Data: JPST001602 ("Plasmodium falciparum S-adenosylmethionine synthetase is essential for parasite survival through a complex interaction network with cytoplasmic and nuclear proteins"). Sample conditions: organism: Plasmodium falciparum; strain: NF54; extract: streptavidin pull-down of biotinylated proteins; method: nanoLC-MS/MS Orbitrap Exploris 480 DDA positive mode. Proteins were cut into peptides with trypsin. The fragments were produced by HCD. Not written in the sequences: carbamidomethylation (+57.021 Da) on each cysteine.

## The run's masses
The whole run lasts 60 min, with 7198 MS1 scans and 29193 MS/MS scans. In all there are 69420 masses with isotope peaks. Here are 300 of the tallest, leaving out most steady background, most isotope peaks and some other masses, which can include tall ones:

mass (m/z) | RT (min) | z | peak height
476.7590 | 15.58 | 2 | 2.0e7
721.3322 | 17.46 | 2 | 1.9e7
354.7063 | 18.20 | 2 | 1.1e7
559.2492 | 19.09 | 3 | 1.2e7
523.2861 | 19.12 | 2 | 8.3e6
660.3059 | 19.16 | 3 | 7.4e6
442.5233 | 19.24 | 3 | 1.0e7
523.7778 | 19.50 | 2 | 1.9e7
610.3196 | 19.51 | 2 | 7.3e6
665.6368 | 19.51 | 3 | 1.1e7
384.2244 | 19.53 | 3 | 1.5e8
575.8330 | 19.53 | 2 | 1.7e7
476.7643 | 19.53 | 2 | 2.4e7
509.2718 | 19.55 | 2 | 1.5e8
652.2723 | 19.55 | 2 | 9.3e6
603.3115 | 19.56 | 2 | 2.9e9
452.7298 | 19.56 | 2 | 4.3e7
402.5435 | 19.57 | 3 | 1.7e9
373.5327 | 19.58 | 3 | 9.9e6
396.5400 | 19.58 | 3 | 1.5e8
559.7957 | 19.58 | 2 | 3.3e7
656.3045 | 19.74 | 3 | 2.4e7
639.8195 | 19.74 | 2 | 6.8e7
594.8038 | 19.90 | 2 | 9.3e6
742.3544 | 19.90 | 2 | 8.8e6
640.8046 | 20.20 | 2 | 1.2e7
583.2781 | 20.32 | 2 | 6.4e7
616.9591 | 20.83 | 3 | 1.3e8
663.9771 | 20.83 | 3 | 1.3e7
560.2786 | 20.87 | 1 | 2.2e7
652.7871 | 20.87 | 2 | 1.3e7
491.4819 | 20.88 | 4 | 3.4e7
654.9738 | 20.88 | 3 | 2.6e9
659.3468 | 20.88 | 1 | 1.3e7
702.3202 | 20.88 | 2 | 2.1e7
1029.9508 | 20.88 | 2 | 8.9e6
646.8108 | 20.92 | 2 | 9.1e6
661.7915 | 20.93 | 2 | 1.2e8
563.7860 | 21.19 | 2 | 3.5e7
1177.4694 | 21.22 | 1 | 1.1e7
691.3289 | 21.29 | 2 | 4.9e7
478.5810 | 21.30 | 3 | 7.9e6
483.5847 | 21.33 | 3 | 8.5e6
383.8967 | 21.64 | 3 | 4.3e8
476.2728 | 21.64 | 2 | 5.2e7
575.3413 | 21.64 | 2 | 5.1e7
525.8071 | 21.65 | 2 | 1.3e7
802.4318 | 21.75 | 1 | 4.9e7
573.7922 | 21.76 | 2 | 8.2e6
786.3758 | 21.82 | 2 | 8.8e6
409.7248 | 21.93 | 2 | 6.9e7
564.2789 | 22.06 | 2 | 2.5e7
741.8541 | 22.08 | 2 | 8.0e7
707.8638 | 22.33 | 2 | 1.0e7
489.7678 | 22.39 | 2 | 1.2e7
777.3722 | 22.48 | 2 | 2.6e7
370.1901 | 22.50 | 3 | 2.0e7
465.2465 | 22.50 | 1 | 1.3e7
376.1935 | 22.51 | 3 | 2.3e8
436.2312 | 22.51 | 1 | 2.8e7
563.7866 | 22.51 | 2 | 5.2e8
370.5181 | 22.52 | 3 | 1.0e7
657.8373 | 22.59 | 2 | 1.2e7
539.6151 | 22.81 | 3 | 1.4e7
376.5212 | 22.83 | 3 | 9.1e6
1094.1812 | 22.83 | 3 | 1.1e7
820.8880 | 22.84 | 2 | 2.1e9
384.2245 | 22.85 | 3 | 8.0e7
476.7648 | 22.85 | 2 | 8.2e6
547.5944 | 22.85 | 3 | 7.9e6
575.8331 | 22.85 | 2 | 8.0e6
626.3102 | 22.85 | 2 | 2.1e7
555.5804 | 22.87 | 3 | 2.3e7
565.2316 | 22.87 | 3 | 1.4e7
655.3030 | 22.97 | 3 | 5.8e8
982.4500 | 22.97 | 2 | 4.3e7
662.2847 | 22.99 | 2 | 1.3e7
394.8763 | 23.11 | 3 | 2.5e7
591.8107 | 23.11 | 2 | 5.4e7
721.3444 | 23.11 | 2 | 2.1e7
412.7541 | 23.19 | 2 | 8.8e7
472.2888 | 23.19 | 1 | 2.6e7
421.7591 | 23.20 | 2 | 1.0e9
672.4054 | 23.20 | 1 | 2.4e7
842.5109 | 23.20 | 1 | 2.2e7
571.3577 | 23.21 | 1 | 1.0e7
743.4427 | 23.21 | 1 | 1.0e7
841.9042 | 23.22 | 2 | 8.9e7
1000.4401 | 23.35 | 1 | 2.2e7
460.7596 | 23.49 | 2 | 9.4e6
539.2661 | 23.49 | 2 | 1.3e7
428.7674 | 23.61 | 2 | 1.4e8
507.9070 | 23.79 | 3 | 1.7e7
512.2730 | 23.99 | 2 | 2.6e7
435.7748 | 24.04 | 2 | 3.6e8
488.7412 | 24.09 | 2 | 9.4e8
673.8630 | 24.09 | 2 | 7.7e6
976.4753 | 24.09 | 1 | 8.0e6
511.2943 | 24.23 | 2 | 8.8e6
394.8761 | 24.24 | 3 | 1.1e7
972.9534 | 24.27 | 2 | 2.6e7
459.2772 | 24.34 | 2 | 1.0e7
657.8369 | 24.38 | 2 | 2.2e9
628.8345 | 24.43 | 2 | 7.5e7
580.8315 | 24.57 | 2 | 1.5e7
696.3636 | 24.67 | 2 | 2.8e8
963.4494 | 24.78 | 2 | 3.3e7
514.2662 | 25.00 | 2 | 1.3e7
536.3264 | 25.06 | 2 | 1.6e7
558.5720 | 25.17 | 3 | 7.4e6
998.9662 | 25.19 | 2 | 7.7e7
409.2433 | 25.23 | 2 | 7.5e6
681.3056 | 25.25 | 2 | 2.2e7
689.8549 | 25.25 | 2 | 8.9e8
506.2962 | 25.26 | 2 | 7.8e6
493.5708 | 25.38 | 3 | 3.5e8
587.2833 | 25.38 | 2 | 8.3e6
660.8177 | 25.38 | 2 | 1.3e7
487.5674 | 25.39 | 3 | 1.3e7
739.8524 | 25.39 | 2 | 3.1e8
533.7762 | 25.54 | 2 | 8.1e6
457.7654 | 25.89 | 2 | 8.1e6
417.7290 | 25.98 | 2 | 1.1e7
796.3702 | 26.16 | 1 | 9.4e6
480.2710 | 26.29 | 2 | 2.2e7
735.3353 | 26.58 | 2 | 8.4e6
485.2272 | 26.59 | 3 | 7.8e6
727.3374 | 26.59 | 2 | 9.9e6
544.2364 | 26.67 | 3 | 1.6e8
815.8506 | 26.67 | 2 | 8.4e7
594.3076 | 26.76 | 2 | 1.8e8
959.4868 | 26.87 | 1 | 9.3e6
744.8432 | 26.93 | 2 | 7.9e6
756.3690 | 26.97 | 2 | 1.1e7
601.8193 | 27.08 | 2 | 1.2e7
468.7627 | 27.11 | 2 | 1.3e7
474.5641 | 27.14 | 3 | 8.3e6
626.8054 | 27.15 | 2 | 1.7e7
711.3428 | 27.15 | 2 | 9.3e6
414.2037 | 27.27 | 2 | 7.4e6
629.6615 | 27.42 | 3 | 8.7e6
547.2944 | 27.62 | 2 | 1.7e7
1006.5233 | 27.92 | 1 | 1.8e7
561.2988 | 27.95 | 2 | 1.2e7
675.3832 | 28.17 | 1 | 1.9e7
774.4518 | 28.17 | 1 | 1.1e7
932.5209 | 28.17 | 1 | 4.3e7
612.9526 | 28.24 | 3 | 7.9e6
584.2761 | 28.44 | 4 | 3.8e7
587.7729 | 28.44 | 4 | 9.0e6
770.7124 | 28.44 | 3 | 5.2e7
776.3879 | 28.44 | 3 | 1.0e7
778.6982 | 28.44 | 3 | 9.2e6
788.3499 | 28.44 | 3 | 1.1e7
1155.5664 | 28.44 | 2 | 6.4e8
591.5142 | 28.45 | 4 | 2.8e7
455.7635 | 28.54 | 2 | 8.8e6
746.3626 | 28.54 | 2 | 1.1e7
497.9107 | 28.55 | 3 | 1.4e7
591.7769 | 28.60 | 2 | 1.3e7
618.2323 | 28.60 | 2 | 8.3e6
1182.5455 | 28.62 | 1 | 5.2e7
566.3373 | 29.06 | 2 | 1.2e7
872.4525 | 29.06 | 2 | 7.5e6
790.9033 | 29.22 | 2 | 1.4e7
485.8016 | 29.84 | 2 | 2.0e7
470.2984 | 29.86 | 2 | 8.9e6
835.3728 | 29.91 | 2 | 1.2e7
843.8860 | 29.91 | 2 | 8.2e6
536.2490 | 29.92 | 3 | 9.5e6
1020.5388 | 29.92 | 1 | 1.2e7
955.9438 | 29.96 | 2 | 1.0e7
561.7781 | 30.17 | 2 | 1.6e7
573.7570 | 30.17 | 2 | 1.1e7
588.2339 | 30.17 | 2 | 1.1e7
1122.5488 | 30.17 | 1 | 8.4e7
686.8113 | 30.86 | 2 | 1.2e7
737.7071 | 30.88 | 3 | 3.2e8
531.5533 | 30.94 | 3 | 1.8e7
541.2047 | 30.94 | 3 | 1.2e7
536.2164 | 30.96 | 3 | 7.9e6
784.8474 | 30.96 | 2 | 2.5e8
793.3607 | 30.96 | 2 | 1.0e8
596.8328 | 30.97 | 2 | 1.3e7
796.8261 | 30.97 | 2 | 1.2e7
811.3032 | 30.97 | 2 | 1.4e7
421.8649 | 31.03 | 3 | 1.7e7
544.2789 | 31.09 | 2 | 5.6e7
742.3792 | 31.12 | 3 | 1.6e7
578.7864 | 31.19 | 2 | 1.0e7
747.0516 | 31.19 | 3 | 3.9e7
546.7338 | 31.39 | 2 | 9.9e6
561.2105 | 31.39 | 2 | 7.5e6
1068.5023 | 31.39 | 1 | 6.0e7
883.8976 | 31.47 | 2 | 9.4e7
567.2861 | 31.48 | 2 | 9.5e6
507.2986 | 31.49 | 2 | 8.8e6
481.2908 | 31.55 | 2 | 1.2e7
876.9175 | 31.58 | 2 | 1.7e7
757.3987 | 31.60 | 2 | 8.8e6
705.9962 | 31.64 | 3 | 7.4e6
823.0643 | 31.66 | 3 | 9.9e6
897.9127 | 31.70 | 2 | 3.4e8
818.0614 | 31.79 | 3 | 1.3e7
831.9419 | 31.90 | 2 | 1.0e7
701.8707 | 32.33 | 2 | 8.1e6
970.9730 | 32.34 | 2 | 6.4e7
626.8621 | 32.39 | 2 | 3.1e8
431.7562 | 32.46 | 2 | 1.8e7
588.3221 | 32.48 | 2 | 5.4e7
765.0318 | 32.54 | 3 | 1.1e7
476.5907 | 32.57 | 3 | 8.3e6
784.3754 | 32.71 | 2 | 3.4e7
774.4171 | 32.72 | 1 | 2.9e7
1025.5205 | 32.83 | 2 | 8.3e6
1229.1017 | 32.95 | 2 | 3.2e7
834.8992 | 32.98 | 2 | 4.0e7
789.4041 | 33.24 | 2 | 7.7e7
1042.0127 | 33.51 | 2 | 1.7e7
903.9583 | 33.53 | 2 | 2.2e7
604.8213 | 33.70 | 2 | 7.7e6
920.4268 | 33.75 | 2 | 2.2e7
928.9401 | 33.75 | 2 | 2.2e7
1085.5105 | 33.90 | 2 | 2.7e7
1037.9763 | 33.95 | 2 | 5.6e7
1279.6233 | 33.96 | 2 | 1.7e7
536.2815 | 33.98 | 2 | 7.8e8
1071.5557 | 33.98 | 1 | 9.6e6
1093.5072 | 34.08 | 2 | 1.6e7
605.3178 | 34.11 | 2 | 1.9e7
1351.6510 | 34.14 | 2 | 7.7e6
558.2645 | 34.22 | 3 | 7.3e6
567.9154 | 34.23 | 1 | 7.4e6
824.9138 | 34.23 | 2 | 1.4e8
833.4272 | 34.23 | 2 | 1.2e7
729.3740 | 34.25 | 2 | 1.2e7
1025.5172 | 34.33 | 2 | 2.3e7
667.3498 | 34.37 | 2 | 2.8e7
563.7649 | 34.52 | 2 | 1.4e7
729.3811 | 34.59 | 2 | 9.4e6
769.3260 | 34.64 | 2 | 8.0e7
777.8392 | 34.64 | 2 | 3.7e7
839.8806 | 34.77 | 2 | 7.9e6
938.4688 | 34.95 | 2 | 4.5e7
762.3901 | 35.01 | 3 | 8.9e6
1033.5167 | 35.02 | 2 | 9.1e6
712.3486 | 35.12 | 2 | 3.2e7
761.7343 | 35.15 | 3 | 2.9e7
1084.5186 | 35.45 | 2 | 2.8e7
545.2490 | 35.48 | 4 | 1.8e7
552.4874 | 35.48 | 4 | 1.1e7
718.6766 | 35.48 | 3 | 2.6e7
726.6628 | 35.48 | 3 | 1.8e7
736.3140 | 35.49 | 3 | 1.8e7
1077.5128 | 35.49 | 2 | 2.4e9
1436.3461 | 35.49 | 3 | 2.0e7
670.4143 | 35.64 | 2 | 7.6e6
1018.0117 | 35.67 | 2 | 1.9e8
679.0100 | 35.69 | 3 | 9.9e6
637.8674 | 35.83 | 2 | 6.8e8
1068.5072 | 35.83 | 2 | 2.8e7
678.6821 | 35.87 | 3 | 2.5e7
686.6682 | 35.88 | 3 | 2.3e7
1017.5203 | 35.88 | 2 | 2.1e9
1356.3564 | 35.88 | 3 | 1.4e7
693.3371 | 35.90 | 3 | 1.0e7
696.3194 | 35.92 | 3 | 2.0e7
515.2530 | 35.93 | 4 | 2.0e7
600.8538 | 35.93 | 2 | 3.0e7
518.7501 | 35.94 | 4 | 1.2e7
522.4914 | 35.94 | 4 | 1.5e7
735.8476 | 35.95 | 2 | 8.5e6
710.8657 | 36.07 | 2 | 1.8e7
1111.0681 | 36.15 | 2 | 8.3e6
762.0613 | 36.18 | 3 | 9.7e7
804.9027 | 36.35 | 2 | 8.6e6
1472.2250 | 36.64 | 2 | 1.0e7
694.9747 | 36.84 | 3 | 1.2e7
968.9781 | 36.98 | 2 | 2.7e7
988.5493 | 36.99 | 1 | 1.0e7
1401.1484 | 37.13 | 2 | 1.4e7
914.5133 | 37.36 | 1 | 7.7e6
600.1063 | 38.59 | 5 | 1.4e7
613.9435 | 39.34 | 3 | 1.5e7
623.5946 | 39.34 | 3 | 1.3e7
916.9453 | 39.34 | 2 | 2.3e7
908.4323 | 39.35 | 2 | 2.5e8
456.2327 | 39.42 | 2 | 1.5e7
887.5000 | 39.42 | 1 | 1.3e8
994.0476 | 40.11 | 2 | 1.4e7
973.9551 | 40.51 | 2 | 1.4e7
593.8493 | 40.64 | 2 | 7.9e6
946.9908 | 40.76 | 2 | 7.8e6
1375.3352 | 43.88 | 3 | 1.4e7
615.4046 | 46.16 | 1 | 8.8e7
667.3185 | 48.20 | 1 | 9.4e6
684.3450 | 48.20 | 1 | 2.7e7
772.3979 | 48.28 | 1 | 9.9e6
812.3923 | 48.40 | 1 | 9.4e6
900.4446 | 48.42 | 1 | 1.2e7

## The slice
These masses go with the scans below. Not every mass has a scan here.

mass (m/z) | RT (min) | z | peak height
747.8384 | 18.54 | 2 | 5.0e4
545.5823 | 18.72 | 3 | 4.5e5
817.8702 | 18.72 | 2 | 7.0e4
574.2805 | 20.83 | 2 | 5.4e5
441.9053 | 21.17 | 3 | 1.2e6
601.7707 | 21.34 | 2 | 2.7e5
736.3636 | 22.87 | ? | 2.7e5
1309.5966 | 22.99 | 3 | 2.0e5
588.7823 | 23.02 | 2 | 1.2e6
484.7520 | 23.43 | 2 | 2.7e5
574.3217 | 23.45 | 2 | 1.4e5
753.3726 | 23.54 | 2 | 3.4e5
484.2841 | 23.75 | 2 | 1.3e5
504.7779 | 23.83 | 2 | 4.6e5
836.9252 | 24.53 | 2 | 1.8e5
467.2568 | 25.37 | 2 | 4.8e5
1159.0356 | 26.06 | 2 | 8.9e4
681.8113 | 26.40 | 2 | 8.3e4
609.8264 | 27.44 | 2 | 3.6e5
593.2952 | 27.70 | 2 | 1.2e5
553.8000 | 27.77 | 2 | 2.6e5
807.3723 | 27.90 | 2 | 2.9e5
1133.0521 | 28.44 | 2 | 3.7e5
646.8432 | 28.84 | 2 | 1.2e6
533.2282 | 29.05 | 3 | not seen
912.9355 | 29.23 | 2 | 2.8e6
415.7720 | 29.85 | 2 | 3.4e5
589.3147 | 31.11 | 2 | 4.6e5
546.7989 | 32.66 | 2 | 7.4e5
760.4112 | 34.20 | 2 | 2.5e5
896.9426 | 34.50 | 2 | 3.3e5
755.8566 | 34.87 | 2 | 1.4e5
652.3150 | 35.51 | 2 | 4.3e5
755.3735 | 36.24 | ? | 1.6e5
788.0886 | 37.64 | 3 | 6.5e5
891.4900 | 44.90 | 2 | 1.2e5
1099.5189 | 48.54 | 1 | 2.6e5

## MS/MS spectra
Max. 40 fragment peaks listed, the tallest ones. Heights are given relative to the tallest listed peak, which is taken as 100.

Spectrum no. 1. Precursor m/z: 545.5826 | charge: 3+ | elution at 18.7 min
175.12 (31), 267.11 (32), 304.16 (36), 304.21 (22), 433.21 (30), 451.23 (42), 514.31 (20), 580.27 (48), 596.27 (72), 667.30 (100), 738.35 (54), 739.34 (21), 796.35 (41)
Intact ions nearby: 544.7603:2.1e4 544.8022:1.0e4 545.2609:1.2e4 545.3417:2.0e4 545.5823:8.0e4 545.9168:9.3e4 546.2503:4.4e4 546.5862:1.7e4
ID: HEAIETDTAAYEER (confident, 99%)
Ion assignments: {"175.12": "y1", "304.16": "y2", "433.21": "y3", "596.27": "y4", "667.30": "y5", "738.35": "y6", "267.11": "b2", "451.23": "b4", "580.27": "b5", "796.35": "b7"}

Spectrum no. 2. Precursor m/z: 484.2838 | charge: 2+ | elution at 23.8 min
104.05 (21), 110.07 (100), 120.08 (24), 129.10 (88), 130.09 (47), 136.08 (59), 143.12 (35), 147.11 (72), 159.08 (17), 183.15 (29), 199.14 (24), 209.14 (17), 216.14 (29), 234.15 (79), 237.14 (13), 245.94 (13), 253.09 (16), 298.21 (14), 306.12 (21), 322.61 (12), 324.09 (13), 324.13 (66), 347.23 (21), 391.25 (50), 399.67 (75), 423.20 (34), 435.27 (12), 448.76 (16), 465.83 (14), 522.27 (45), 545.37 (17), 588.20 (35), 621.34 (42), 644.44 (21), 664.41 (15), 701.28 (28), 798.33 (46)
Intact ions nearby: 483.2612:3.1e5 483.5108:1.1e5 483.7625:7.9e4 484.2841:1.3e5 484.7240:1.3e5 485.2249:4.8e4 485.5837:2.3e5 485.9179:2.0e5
ID: ADHVVVISK (confident, 99%)
Ion assignments: {"147.11": "y1", "234.15": "y2", "347.23": "y3", "545.37": "y5", "391.25": "y7^2+", "448.76": "y8^2+", "324.13": "b3", "423.20": "b4", "522.27": "b5", "621.34": "b6", "129.10": "y1-18", "130.09": "y1-17", "216.14": "y2-18", "306.12": "b3-18", "159.08": "a2", "199.14": "internal VV", "209.14": "internal HV-28", "237.14": "internal HV", "253.09": "internal DH", "298.21": "internal VVV", "435.27": "internal HVVV", "110.07": "imm H"}

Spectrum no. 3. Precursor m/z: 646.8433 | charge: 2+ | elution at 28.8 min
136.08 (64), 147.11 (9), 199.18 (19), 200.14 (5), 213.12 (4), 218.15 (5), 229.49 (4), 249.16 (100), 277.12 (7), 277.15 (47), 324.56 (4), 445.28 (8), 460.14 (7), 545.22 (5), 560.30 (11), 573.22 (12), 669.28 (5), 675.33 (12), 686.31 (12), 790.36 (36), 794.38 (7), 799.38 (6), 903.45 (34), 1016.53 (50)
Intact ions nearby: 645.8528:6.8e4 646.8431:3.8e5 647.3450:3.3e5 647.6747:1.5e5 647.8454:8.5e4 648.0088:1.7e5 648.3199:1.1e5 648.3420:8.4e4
ID: YIIIDDDNIAK (confident, 99%)
Ion assignments: {"147.11": "y1", "218.15": "y2", "445.28": "y4", "560.30": "y5", "675.33": "y6", "790.36": "y7", "903.45": "y8", "1016.53": "y9", "277.15": "b2", "200.14": "y2-18", "249.16": "a2", "136.08": "imm Y"}

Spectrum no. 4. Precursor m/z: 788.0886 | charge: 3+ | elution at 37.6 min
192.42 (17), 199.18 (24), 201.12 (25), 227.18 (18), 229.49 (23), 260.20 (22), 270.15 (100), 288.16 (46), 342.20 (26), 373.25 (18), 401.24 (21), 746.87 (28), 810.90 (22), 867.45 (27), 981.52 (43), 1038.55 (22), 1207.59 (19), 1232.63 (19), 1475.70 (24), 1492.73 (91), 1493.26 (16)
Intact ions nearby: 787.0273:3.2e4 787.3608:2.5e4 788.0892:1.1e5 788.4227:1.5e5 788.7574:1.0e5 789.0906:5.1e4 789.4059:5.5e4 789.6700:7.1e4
ID: SSLIIDIKPYGENTDLDEVLK (fairly confident, 90%)
Ion assignments: {"260.20": "y2", "1232.63": "y11", "1492.73": "y13", "746.87": "y13^2+", "810.90": "y14^2+", "867.45": "y15^2+", "981.52": "y17^2+", "288.16": "b3", "401.24": "b4", "1475.70": "y13-17", "270.15": "b3-18", "373.25": "a4", "201.12": "internal SL", "342.20": "internal IID"}

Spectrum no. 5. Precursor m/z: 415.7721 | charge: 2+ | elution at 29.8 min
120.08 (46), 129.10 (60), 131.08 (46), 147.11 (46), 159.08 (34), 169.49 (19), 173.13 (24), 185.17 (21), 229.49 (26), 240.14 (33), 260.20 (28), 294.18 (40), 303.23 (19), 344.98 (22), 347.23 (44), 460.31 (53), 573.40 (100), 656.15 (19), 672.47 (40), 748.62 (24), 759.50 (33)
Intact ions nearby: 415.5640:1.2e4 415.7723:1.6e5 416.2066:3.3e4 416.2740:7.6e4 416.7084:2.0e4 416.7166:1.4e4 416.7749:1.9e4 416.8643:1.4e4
ID: ASVLLSLK (confident, 99%)
Ion assignments: {"147.11": "y1", "260.20": "y2", "347.23": "y3", "460.31": "y4", "573.40": "y5", "672.47": "y6", "759.50": "y7", "159.08": "b2", "129.10": "y1-18", "240.14": "b3-18", "131.08": "a2"}

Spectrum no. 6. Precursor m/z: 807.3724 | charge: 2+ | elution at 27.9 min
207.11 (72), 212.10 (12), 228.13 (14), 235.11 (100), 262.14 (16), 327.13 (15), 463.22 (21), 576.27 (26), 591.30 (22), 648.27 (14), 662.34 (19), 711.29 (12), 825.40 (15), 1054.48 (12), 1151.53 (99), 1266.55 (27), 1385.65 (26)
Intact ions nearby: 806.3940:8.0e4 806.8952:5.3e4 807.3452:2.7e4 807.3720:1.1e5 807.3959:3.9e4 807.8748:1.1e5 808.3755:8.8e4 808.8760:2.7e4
ID: YALDPNDYASIEDK (confident, 99%)
Ion assignments: {"262.14": "y2", "591.30": "y5", "662.34": "y6", "825.40": "y7", "1054.48": "y9", "1151.53": "y10", "576.27": "y10^2+", "1266.55": "y11", "235.11": "b2", "463.22": "b4", "207.11": "a2", "212.10": "internal PN", "327.13": "internal DPN", "648.27": "internal PNDYAS"}

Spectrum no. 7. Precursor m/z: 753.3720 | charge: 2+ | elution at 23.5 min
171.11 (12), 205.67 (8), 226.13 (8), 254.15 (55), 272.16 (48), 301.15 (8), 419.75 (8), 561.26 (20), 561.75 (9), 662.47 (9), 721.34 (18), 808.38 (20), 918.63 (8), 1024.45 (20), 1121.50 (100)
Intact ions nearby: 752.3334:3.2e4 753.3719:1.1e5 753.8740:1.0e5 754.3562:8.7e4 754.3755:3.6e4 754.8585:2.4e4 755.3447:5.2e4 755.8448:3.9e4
ID: GLTLPSESPSESSSK (fairly confident, 90%)
Ion assignments: {"721.34": "y7", "808.38": "y8", "1024.45": "y10", "1121.50": "y11", "561.26": "y11^2+", "171.11": "b2", "272.16": "b3", "254.15": "b3-18"}

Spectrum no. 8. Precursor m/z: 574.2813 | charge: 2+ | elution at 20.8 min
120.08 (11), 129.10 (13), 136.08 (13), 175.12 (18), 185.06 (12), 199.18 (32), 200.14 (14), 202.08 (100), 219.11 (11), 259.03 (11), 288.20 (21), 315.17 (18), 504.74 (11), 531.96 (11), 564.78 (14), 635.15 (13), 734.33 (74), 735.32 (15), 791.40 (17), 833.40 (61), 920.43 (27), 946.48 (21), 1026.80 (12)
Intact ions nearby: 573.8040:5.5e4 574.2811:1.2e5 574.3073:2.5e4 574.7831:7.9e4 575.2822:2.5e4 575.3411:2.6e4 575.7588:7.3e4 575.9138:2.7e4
ID: SNIVNMANER (fairly confident, 90%)
Ion assignments: {"175.12": "y1", "734.33": "y6", "833.40": "y7", "946.48": "y8", "202.08": "b2", "315.17": "b3", "185.06": "b2-17"}

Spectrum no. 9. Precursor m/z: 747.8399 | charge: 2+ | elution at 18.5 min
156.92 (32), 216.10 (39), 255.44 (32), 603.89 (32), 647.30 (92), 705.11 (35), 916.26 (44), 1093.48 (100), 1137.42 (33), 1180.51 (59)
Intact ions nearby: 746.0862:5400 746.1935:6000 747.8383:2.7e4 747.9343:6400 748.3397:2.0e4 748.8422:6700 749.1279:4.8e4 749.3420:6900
ID: TGGVSPYADPNTCR (fairly confident, 90%)
Ion assignments: {"647.30": "y5", "1093.48": "y9", "1180.51": "y10", "216.10": "b3"}

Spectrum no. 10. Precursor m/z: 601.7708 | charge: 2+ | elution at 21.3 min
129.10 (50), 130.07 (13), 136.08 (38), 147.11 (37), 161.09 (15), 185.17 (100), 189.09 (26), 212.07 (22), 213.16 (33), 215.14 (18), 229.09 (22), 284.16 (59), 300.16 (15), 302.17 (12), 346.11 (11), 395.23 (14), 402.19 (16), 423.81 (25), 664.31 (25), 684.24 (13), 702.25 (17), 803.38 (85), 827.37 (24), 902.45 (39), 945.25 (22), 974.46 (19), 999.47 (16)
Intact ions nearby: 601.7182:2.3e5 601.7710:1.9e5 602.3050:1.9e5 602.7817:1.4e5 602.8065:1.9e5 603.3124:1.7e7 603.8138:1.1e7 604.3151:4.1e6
ID: NNFYSDDSIK (fairly confident, 90%)
Ion assignments: {"147.11": "y1", "664.31": "y6", "827.37": "y7", "974.46": "y8", "229.09": "b2", "129.10": "y1-18", "212.07": "b2-17", "136.08": "imm Y"}

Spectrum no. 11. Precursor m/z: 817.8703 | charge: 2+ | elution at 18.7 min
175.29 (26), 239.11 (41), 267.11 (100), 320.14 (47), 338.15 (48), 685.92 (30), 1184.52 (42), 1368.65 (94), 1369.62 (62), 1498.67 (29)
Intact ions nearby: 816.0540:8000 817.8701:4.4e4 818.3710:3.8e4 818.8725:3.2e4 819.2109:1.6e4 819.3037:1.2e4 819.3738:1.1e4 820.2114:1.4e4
ID: HEAIETDTAAYEER (tentative, 60%)
Ion assignments: {"1184.52": "y10", "1368.65": "y12", "267.11": "b2", "338.15": "b3", "320.14": "b3-18", "239.11": "a2"}

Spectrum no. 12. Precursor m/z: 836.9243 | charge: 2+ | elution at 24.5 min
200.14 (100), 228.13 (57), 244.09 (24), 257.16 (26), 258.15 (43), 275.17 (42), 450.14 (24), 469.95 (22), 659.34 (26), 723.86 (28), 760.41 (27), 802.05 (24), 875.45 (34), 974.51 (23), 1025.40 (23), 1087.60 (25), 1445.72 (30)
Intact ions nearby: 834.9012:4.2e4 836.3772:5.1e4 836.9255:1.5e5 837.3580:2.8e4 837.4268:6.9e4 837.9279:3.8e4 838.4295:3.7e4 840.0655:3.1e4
ID: NLNEDLVDKEIDQK (fairly confident, 90%)
Ion assignments: {"275.17": "y2", "760.41": "y6", "875.45": "y7", "974.51": "y8", "1087.60": "y9", "1445.72": "y12", "228.13": "b2", "257.16": "y2-18", "258.15": "y2-17", "200.14": "a2", "244.09": "internal NE"}

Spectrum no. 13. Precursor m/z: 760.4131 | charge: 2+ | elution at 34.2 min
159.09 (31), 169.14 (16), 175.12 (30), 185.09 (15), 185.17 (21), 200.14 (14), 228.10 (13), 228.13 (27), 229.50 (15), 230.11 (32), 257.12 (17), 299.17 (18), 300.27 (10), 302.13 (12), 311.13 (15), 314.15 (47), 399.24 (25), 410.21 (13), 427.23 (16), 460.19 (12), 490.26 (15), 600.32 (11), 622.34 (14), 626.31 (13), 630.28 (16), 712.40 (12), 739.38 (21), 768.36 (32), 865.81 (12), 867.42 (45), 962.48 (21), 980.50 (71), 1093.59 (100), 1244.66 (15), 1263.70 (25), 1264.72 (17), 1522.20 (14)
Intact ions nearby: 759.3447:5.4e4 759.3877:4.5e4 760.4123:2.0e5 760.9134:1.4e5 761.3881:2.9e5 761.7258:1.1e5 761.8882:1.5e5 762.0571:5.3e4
ID: GAQGIIIVYDVTDR (confident, 99%)
Ion assignments: {"175.12": "y1", "490.26": "y4", "768.36": "y6", "867.42": "y7", "980.50": "y8", "1093.59": "y9", "1263.70": "y11", "257.12": "b3", "314.15": "b4", "427.23": "b5", "962.48": "y8-18", "410.21": "b5-17", "399.24": "a5", "299.17": "internal QGI"}

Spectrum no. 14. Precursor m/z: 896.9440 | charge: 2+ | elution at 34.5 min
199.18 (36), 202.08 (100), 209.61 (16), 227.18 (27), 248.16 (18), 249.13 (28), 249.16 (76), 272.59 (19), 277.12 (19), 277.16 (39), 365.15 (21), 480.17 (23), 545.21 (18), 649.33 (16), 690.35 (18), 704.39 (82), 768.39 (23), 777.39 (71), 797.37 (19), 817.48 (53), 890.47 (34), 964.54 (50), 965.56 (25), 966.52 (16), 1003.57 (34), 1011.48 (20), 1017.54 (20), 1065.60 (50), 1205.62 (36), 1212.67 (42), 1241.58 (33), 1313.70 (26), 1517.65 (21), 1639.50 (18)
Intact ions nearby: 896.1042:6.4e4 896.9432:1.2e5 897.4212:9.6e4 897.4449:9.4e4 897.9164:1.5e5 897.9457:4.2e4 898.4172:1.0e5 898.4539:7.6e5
ID: SNYDTFTFLGAQTVTK (confident, 99%)
Ion assignments: {"248.16": "y2", "704.39": "y7", "817.48": "y8", "964.54": "y9", "1065.60": "y10", "1212.67": "y11", "1313.70": "y12", "202.08": "b2", "365.15": "b3", "480.17": "b4"}

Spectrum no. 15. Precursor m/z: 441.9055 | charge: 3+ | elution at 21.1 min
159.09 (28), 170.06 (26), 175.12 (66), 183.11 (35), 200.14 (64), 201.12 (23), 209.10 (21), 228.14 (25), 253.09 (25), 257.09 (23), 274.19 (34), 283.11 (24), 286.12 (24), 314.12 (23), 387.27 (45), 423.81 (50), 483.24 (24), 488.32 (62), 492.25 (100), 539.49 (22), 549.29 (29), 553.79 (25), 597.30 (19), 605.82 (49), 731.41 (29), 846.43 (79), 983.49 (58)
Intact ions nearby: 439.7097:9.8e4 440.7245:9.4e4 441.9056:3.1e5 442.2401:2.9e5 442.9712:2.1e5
ID: INIHDNETIVR (confident, 99%)
Ion assignments: {"175.12": "y1", "274.19": "y2", "387.27": "y3", "488.32": "y4", "731.41": "y6", "846.43": "y7", "983.49": "y8", "492.25": "y8^2+", "605.82": "y10^2+", "228.14": "b2", "483.24": "y8-18^2+", "597.30": "y10-17^2+", "200.14": "a2", "253.09": "internal HD"}

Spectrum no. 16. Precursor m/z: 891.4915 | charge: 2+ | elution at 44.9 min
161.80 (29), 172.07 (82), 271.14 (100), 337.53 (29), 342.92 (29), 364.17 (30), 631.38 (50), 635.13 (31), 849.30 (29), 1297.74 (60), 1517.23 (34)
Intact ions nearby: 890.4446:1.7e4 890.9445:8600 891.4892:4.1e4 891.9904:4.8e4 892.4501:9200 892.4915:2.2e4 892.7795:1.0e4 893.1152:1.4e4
ID: GNVVDPLDIIDGISLNK (fairly confident, 90%)
Ion assignments: {"631.38": "y6", "1297.74": "y12", "172.07": "b2", "271.14": "b3"}

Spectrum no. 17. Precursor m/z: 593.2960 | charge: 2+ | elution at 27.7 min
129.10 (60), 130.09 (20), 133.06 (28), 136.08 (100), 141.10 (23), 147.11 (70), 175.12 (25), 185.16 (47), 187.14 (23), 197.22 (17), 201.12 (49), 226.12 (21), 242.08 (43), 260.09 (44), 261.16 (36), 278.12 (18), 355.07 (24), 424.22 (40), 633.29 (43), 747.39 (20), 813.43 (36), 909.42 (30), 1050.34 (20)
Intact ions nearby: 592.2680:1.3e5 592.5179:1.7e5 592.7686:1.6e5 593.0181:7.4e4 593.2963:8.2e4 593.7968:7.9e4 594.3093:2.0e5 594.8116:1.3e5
ID: GSDIEFIYNK (fairly confident, 95%)
Ion assignments: {"147.11": "y1", "261.16": "y2", "424.22": "y3", "260.09": "b3", "129.10": "y1-18", "130.09": "y1-17", "242.08": "b3-18", "136.08": "imm Y"}

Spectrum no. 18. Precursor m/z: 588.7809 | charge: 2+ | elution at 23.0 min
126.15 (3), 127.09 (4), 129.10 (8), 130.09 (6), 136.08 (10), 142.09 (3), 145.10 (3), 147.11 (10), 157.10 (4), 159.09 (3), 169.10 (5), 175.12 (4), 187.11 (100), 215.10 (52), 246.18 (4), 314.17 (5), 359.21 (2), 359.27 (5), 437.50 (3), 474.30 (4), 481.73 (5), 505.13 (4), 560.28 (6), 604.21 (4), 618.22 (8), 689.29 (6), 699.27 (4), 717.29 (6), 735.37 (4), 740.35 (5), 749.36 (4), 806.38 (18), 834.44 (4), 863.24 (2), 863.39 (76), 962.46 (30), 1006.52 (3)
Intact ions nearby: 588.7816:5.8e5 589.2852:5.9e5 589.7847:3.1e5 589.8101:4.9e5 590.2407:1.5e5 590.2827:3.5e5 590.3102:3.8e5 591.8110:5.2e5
ID: DVVGGCDDLVK (confident, 99%)
Ion assignments: {"147.11": "y1", "246.18": "y2", "359.27": "y3", "474.30": "y4", "749.36": "y6", "806.38": "y7", "863.39": "y8", "962.46": "y9", "481.73": "y9^2+", "215.10": "b2", "314.17": "b3", "129.10": "y1-18", "130.09": "y1-17", "187.11": "a2", "157.10": "internal VG"}

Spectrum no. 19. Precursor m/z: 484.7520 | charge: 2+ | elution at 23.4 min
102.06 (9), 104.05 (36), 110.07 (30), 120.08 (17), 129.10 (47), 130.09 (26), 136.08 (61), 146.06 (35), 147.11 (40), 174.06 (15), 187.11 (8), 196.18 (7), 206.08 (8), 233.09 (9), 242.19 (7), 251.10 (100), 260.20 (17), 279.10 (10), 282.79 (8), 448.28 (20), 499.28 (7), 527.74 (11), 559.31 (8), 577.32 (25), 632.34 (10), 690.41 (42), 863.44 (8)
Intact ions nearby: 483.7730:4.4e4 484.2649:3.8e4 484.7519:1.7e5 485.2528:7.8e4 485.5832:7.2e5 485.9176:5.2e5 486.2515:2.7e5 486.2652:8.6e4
ID: DYIETSLK (confident, 99%)
Ion assignments: {"147.11": "y1", "260.20": "y2", "448.28": "y4", "577.32": "y5", "690.41": "y6", "279.10": "b2", "129.10": "y1-18", "130.09": "y1-17", "242.19": "y2-18", "559.31": "y5-18", "251.10": "a2", "102.06": "imm E", "136.08": "imm Y"}

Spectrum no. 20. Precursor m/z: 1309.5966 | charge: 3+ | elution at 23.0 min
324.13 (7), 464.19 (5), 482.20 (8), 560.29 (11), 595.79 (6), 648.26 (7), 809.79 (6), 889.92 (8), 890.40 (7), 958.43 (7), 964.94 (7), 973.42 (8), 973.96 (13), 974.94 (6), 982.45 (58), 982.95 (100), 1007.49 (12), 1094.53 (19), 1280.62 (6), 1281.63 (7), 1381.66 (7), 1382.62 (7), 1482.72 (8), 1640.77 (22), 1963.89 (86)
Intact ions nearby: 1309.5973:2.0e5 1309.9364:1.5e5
ID: no peptide assigned

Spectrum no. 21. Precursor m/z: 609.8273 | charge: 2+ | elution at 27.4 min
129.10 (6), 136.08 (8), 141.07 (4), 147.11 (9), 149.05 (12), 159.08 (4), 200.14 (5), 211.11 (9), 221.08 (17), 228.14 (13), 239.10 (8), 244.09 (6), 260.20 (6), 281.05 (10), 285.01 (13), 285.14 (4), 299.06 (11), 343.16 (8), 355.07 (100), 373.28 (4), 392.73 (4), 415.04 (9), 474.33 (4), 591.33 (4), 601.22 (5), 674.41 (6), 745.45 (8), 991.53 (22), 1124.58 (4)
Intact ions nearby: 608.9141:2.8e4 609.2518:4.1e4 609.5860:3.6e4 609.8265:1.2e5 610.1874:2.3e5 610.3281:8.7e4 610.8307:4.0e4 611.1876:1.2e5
ID: VQDMAAETILK (confident, 99%)
Ion assignments: {"147.11": "y1", "260.20": "y2", "373.28": "y3", "474.33": "y4", "674.41": "y6", "745.45": "y7", "991.53": "y9", "228.14": "b2", "343.16": "b3", "129.10": "y1-18", "211.11": "b2-17", "200.14": "a2"}

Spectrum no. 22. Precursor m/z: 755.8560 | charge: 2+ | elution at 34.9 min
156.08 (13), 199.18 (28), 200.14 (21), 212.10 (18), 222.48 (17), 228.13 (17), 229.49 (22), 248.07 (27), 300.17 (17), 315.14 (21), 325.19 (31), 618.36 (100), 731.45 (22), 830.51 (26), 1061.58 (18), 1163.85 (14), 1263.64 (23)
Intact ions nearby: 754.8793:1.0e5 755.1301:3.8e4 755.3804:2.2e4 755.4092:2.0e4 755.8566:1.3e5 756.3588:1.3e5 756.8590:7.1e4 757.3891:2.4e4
ID: SCSDCAVIPNLFK (fairly confident, 90%)
Ion assignments: {"618.36": "y5", "731.45": "y6", "830.51": "y7", "1061.58": "y9", "1263.64": "y11", "248.07": "b2", "200.14": "internal NL-28", "212.10": "internal PN", "228.13": "internal NL", "325.19": "internal IPN"}

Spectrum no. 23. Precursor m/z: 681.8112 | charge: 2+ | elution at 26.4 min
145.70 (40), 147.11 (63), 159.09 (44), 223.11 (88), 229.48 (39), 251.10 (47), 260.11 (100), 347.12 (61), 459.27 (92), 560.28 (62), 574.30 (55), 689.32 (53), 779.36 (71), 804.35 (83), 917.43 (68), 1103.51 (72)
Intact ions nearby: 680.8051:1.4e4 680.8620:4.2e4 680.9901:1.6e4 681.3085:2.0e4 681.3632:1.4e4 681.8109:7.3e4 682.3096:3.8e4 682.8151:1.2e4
ID: VCWLDDN(deam)GVQR (confident, 99%)
Ion assignments: {"459.27": "y4", "689.32": "y6", "804.35": "y7", "917.43": "y8", "1103.51": "y9", "260.11": "b2", "159.09": "imm W"}

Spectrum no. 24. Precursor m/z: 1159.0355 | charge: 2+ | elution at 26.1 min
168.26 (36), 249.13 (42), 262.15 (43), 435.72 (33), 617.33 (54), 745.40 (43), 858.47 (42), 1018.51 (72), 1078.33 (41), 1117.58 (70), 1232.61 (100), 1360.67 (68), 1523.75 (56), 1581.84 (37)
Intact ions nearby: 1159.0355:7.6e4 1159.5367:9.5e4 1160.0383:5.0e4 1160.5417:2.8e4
ID: FESQGGSTYQDVCLQNIQSR (fairly confident, 90%)
Ion assignments: {"262.15": "y2", "617.33": "y5", "745.40": "y6", "858.47": "y7", "1018.51": "y8", "1117.58": "y9", "1232.61": "y10", "1360.67": "y11", "1523.75": "y12", "249.13": "a2"}

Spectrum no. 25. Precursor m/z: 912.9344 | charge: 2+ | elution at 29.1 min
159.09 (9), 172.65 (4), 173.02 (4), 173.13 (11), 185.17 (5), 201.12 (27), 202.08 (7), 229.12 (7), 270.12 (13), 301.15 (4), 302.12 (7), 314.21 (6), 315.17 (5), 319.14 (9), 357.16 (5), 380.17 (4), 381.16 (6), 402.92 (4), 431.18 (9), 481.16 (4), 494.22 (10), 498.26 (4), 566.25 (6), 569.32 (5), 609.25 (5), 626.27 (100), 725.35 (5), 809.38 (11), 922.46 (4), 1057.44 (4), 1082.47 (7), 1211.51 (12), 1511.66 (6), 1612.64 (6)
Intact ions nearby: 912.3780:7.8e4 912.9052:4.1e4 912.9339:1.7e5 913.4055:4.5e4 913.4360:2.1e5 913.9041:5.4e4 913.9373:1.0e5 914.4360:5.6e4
ID: SLLSNVEGDNAVPMQHN (fairly confident, 90%)
Ion assignments: {"270.12": "y2", "626.27": "y5", "725.35": "y6", "1082.47": "y10", "1211.51": "y11", "1511.66": "y14", "201.12": "b2", "314.21": "b3", "380.17": "y3-18", "381.16": "y3-17", "609.25": "y5-17", "498.26": "b5-17", "173.13": "a2", "202.08": "internal SN", "229.12": "internal VE", "301.15": "internal SNV", "315.17": "internal LSN", "357.16": "internal PMQ", "494.22": "internal PMQH"}

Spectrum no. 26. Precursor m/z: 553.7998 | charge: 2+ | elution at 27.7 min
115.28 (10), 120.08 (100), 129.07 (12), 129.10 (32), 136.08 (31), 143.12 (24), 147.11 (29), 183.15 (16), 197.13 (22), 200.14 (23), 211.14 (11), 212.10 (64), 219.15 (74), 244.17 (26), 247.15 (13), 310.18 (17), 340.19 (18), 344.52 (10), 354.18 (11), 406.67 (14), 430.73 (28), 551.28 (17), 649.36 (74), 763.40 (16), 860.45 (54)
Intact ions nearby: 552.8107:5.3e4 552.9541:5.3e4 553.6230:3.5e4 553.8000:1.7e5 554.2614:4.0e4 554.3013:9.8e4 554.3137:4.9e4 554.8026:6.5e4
ID: FVPNPIEYK (confident, 99%)
Ion assignments: {"147.11": "y1", "310.18": "y2", "649.36": "y5", "763.40": "y6", "860.45": "y7", "430.73": "y7^2+", "247.15": "b2", "129.10": "y1-18", "219.15": "a2", "183.15": "internal PI-28", "197.13": "internal VP", "211.14": "internal PI", "212.10": "internal PN", "340.19": "internal PIE", "551.28": "internal PNPIE", "120.08": "imm F", "136.08": "imm Y"}

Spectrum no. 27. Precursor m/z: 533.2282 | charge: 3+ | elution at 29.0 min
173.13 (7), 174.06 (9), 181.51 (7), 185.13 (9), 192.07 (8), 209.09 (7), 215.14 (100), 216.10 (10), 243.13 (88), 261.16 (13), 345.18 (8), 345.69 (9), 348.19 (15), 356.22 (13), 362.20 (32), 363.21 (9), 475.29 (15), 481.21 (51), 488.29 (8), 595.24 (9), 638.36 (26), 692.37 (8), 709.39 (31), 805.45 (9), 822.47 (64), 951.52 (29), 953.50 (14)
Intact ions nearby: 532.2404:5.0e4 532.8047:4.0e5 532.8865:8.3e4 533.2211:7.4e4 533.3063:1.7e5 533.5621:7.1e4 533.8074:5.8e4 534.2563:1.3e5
ID: none found
Part of the spectrum fits: IELAYLTNK, 2+, precursor 532.80. Ions: b2 243.13, y2 261.16, b3 356.22, y3 362.20, y4 475.29, y5 638.36, y6 709.39, y7 822.47, y8 951.52

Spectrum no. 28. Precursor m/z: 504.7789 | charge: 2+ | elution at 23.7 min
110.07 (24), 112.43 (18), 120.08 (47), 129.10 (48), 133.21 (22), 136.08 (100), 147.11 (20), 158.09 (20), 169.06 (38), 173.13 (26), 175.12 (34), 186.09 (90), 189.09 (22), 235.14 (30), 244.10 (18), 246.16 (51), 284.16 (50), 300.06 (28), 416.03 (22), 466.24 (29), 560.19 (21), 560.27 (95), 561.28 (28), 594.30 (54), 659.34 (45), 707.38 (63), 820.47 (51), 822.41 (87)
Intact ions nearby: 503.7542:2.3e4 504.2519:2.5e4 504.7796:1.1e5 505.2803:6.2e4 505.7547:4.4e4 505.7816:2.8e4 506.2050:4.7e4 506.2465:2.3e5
ID: STLLQYGAR (confident, 99%)
Ion assignments: {"175.12": "y1", "246.16": "y2", "466.24": "y4", "594.30": "y5", "707.38": "y6", "820.47": "y7", "189.09": "b2", "158.09": "y1-17", "284.16": "b3-18", "136.08": "imm Y"}

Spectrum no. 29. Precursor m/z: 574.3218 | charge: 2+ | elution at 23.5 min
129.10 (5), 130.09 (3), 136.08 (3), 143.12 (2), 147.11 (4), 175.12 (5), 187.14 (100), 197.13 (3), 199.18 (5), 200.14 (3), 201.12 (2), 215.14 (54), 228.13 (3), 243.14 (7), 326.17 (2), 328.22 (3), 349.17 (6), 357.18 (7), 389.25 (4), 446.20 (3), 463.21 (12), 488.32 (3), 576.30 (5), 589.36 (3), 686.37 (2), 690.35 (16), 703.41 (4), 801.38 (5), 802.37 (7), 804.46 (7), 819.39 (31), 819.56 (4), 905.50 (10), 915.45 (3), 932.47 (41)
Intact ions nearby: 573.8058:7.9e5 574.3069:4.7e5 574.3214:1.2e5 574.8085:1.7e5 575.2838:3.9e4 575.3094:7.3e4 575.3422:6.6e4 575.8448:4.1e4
ID: ELTTNTVTLR (confident, 99%)
Ion assignments: {"175.12": "y1", "389.25": "y3", "488.32": "y4", "589.36": "y5", "703.41": "y6", "804.46": "y7", "905.50": "y8", "243.14": "b2", "326.17": "b3-18", "215.14": "a2"}
Likely also present: TLIENLNSDK, 2+, precursor 573.81. Ions: y1 147.11, b3 328.22, y3 349.17, y4 463.21, y5 576.30, y6 690.35, y7 819.39, y8 932.47

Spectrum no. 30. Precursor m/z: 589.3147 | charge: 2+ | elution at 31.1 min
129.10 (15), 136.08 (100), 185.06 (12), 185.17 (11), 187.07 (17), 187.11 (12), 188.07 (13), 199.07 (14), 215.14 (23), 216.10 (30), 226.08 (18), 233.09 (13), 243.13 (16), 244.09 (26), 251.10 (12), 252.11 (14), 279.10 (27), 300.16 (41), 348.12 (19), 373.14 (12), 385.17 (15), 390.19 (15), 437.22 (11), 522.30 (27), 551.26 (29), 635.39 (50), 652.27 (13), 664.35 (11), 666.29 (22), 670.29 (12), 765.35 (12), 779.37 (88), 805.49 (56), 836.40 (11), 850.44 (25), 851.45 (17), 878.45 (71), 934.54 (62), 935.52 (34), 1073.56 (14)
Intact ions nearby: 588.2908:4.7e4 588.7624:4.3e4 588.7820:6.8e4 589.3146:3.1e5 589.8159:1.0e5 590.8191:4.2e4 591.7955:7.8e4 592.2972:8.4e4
ID: NEEGILFVTR (fairly confident, 90%)
Ion assignments: {"522.30": "y4", "635.39": "y5", "805.49": "y7", "934.54": "y8", "244.09": "b2", "373.14": "b3", "226.08": "b2-18", "216.10": "a2", "300.16": "internal EGI"}

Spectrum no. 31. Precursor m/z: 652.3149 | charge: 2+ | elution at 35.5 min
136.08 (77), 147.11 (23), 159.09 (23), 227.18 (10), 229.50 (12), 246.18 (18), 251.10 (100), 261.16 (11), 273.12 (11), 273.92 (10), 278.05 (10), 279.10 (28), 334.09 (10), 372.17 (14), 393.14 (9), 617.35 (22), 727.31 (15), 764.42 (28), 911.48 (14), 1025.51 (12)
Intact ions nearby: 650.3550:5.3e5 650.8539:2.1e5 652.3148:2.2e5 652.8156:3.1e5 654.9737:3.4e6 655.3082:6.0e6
ID: DYNFFIEEVK (confident, 99%)
Ion assignments: {"147.11": "y1", "246.18": "y2", "617.35": "y5", "764.42": "y6", "911.48": "y7", "279.10": "b2", "393.14": "b3", "251.10": "a2", "261.16": "internal FI", "136.08": "imm Y"}

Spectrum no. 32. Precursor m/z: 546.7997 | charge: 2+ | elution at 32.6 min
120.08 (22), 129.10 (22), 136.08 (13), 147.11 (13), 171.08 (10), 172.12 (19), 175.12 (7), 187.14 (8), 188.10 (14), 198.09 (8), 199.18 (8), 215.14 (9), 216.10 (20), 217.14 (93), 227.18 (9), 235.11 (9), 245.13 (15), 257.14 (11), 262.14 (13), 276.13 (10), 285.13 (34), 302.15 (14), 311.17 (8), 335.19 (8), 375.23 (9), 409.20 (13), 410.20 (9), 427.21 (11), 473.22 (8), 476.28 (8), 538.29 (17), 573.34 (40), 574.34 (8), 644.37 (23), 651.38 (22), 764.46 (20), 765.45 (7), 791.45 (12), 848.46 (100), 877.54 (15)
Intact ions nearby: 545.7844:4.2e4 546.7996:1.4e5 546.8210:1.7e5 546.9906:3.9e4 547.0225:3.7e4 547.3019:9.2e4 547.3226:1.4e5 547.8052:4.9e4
ID: MIGFAPLTSR (confident, 99%)
Ion assignments: {"175.12": "y1", "476.28": "y4", "573.34": "y5", "644.37": "y6", "791.45": "y7", "848.46": "y8", "245.13": "b2", "302.15": "b3", "217.14": "a2", "538.29": "precursor-17^2+", "187.14": "internal LT-28", "215.14": "internal LT", "120.08": "imm F"}

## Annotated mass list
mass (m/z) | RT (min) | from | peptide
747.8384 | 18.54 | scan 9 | TGGVSPYADPNTCR
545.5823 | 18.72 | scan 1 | HEAIETDTAAYEER
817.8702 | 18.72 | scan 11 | HEAIETDTAAYEER (uncertain)
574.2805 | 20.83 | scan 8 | SNIVNMANER
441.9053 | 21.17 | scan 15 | INIHDNETIVR
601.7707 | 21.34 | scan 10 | NNFYSDDSIK
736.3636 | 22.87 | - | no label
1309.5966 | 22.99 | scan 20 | no label
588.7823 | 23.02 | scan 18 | DVVGGCDDLVK
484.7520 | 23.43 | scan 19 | DYIETSLK
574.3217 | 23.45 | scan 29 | ELTTNTVTLR
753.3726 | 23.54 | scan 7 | GLTLPSESPSESSSK
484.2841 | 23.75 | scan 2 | ADHVVVISK
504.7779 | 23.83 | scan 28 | STLLQYGAR
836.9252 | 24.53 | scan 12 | NLNEDLVDKEIDQK
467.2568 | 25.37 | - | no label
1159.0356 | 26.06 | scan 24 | FESQGGSTYQDVCLQNIQSR
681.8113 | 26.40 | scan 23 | VCWLDDN(deam)GVQR
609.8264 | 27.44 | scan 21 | VQDMAAETILK
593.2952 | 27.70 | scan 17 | GSDIEFIYNK
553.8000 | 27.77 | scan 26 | FVPNPIEYK
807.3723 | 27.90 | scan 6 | YALDPNDYASIEDK
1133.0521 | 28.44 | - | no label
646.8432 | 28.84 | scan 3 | YIIIDDDNIAK
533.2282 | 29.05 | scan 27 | no label
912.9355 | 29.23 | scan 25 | SLLSNVEGDNAVPMQHN
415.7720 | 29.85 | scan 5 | ASVLLSLK
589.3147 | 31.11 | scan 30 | NEEGILFVTR
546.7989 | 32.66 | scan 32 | MIGFAPLTSR
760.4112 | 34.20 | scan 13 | GAQGIIIVYDVTDR
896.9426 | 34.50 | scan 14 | SNYDTFTFLGAQTVTK
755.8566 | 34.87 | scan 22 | SCSDCAVIPNLFK
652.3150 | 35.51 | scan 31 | DYNFFIEEVK
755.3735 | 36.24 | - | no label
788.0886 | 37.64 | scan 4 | SSLIIDIKPYGENTDLDEVLK
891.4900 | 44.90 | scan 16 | GNVVDPLDIIDGISLNK
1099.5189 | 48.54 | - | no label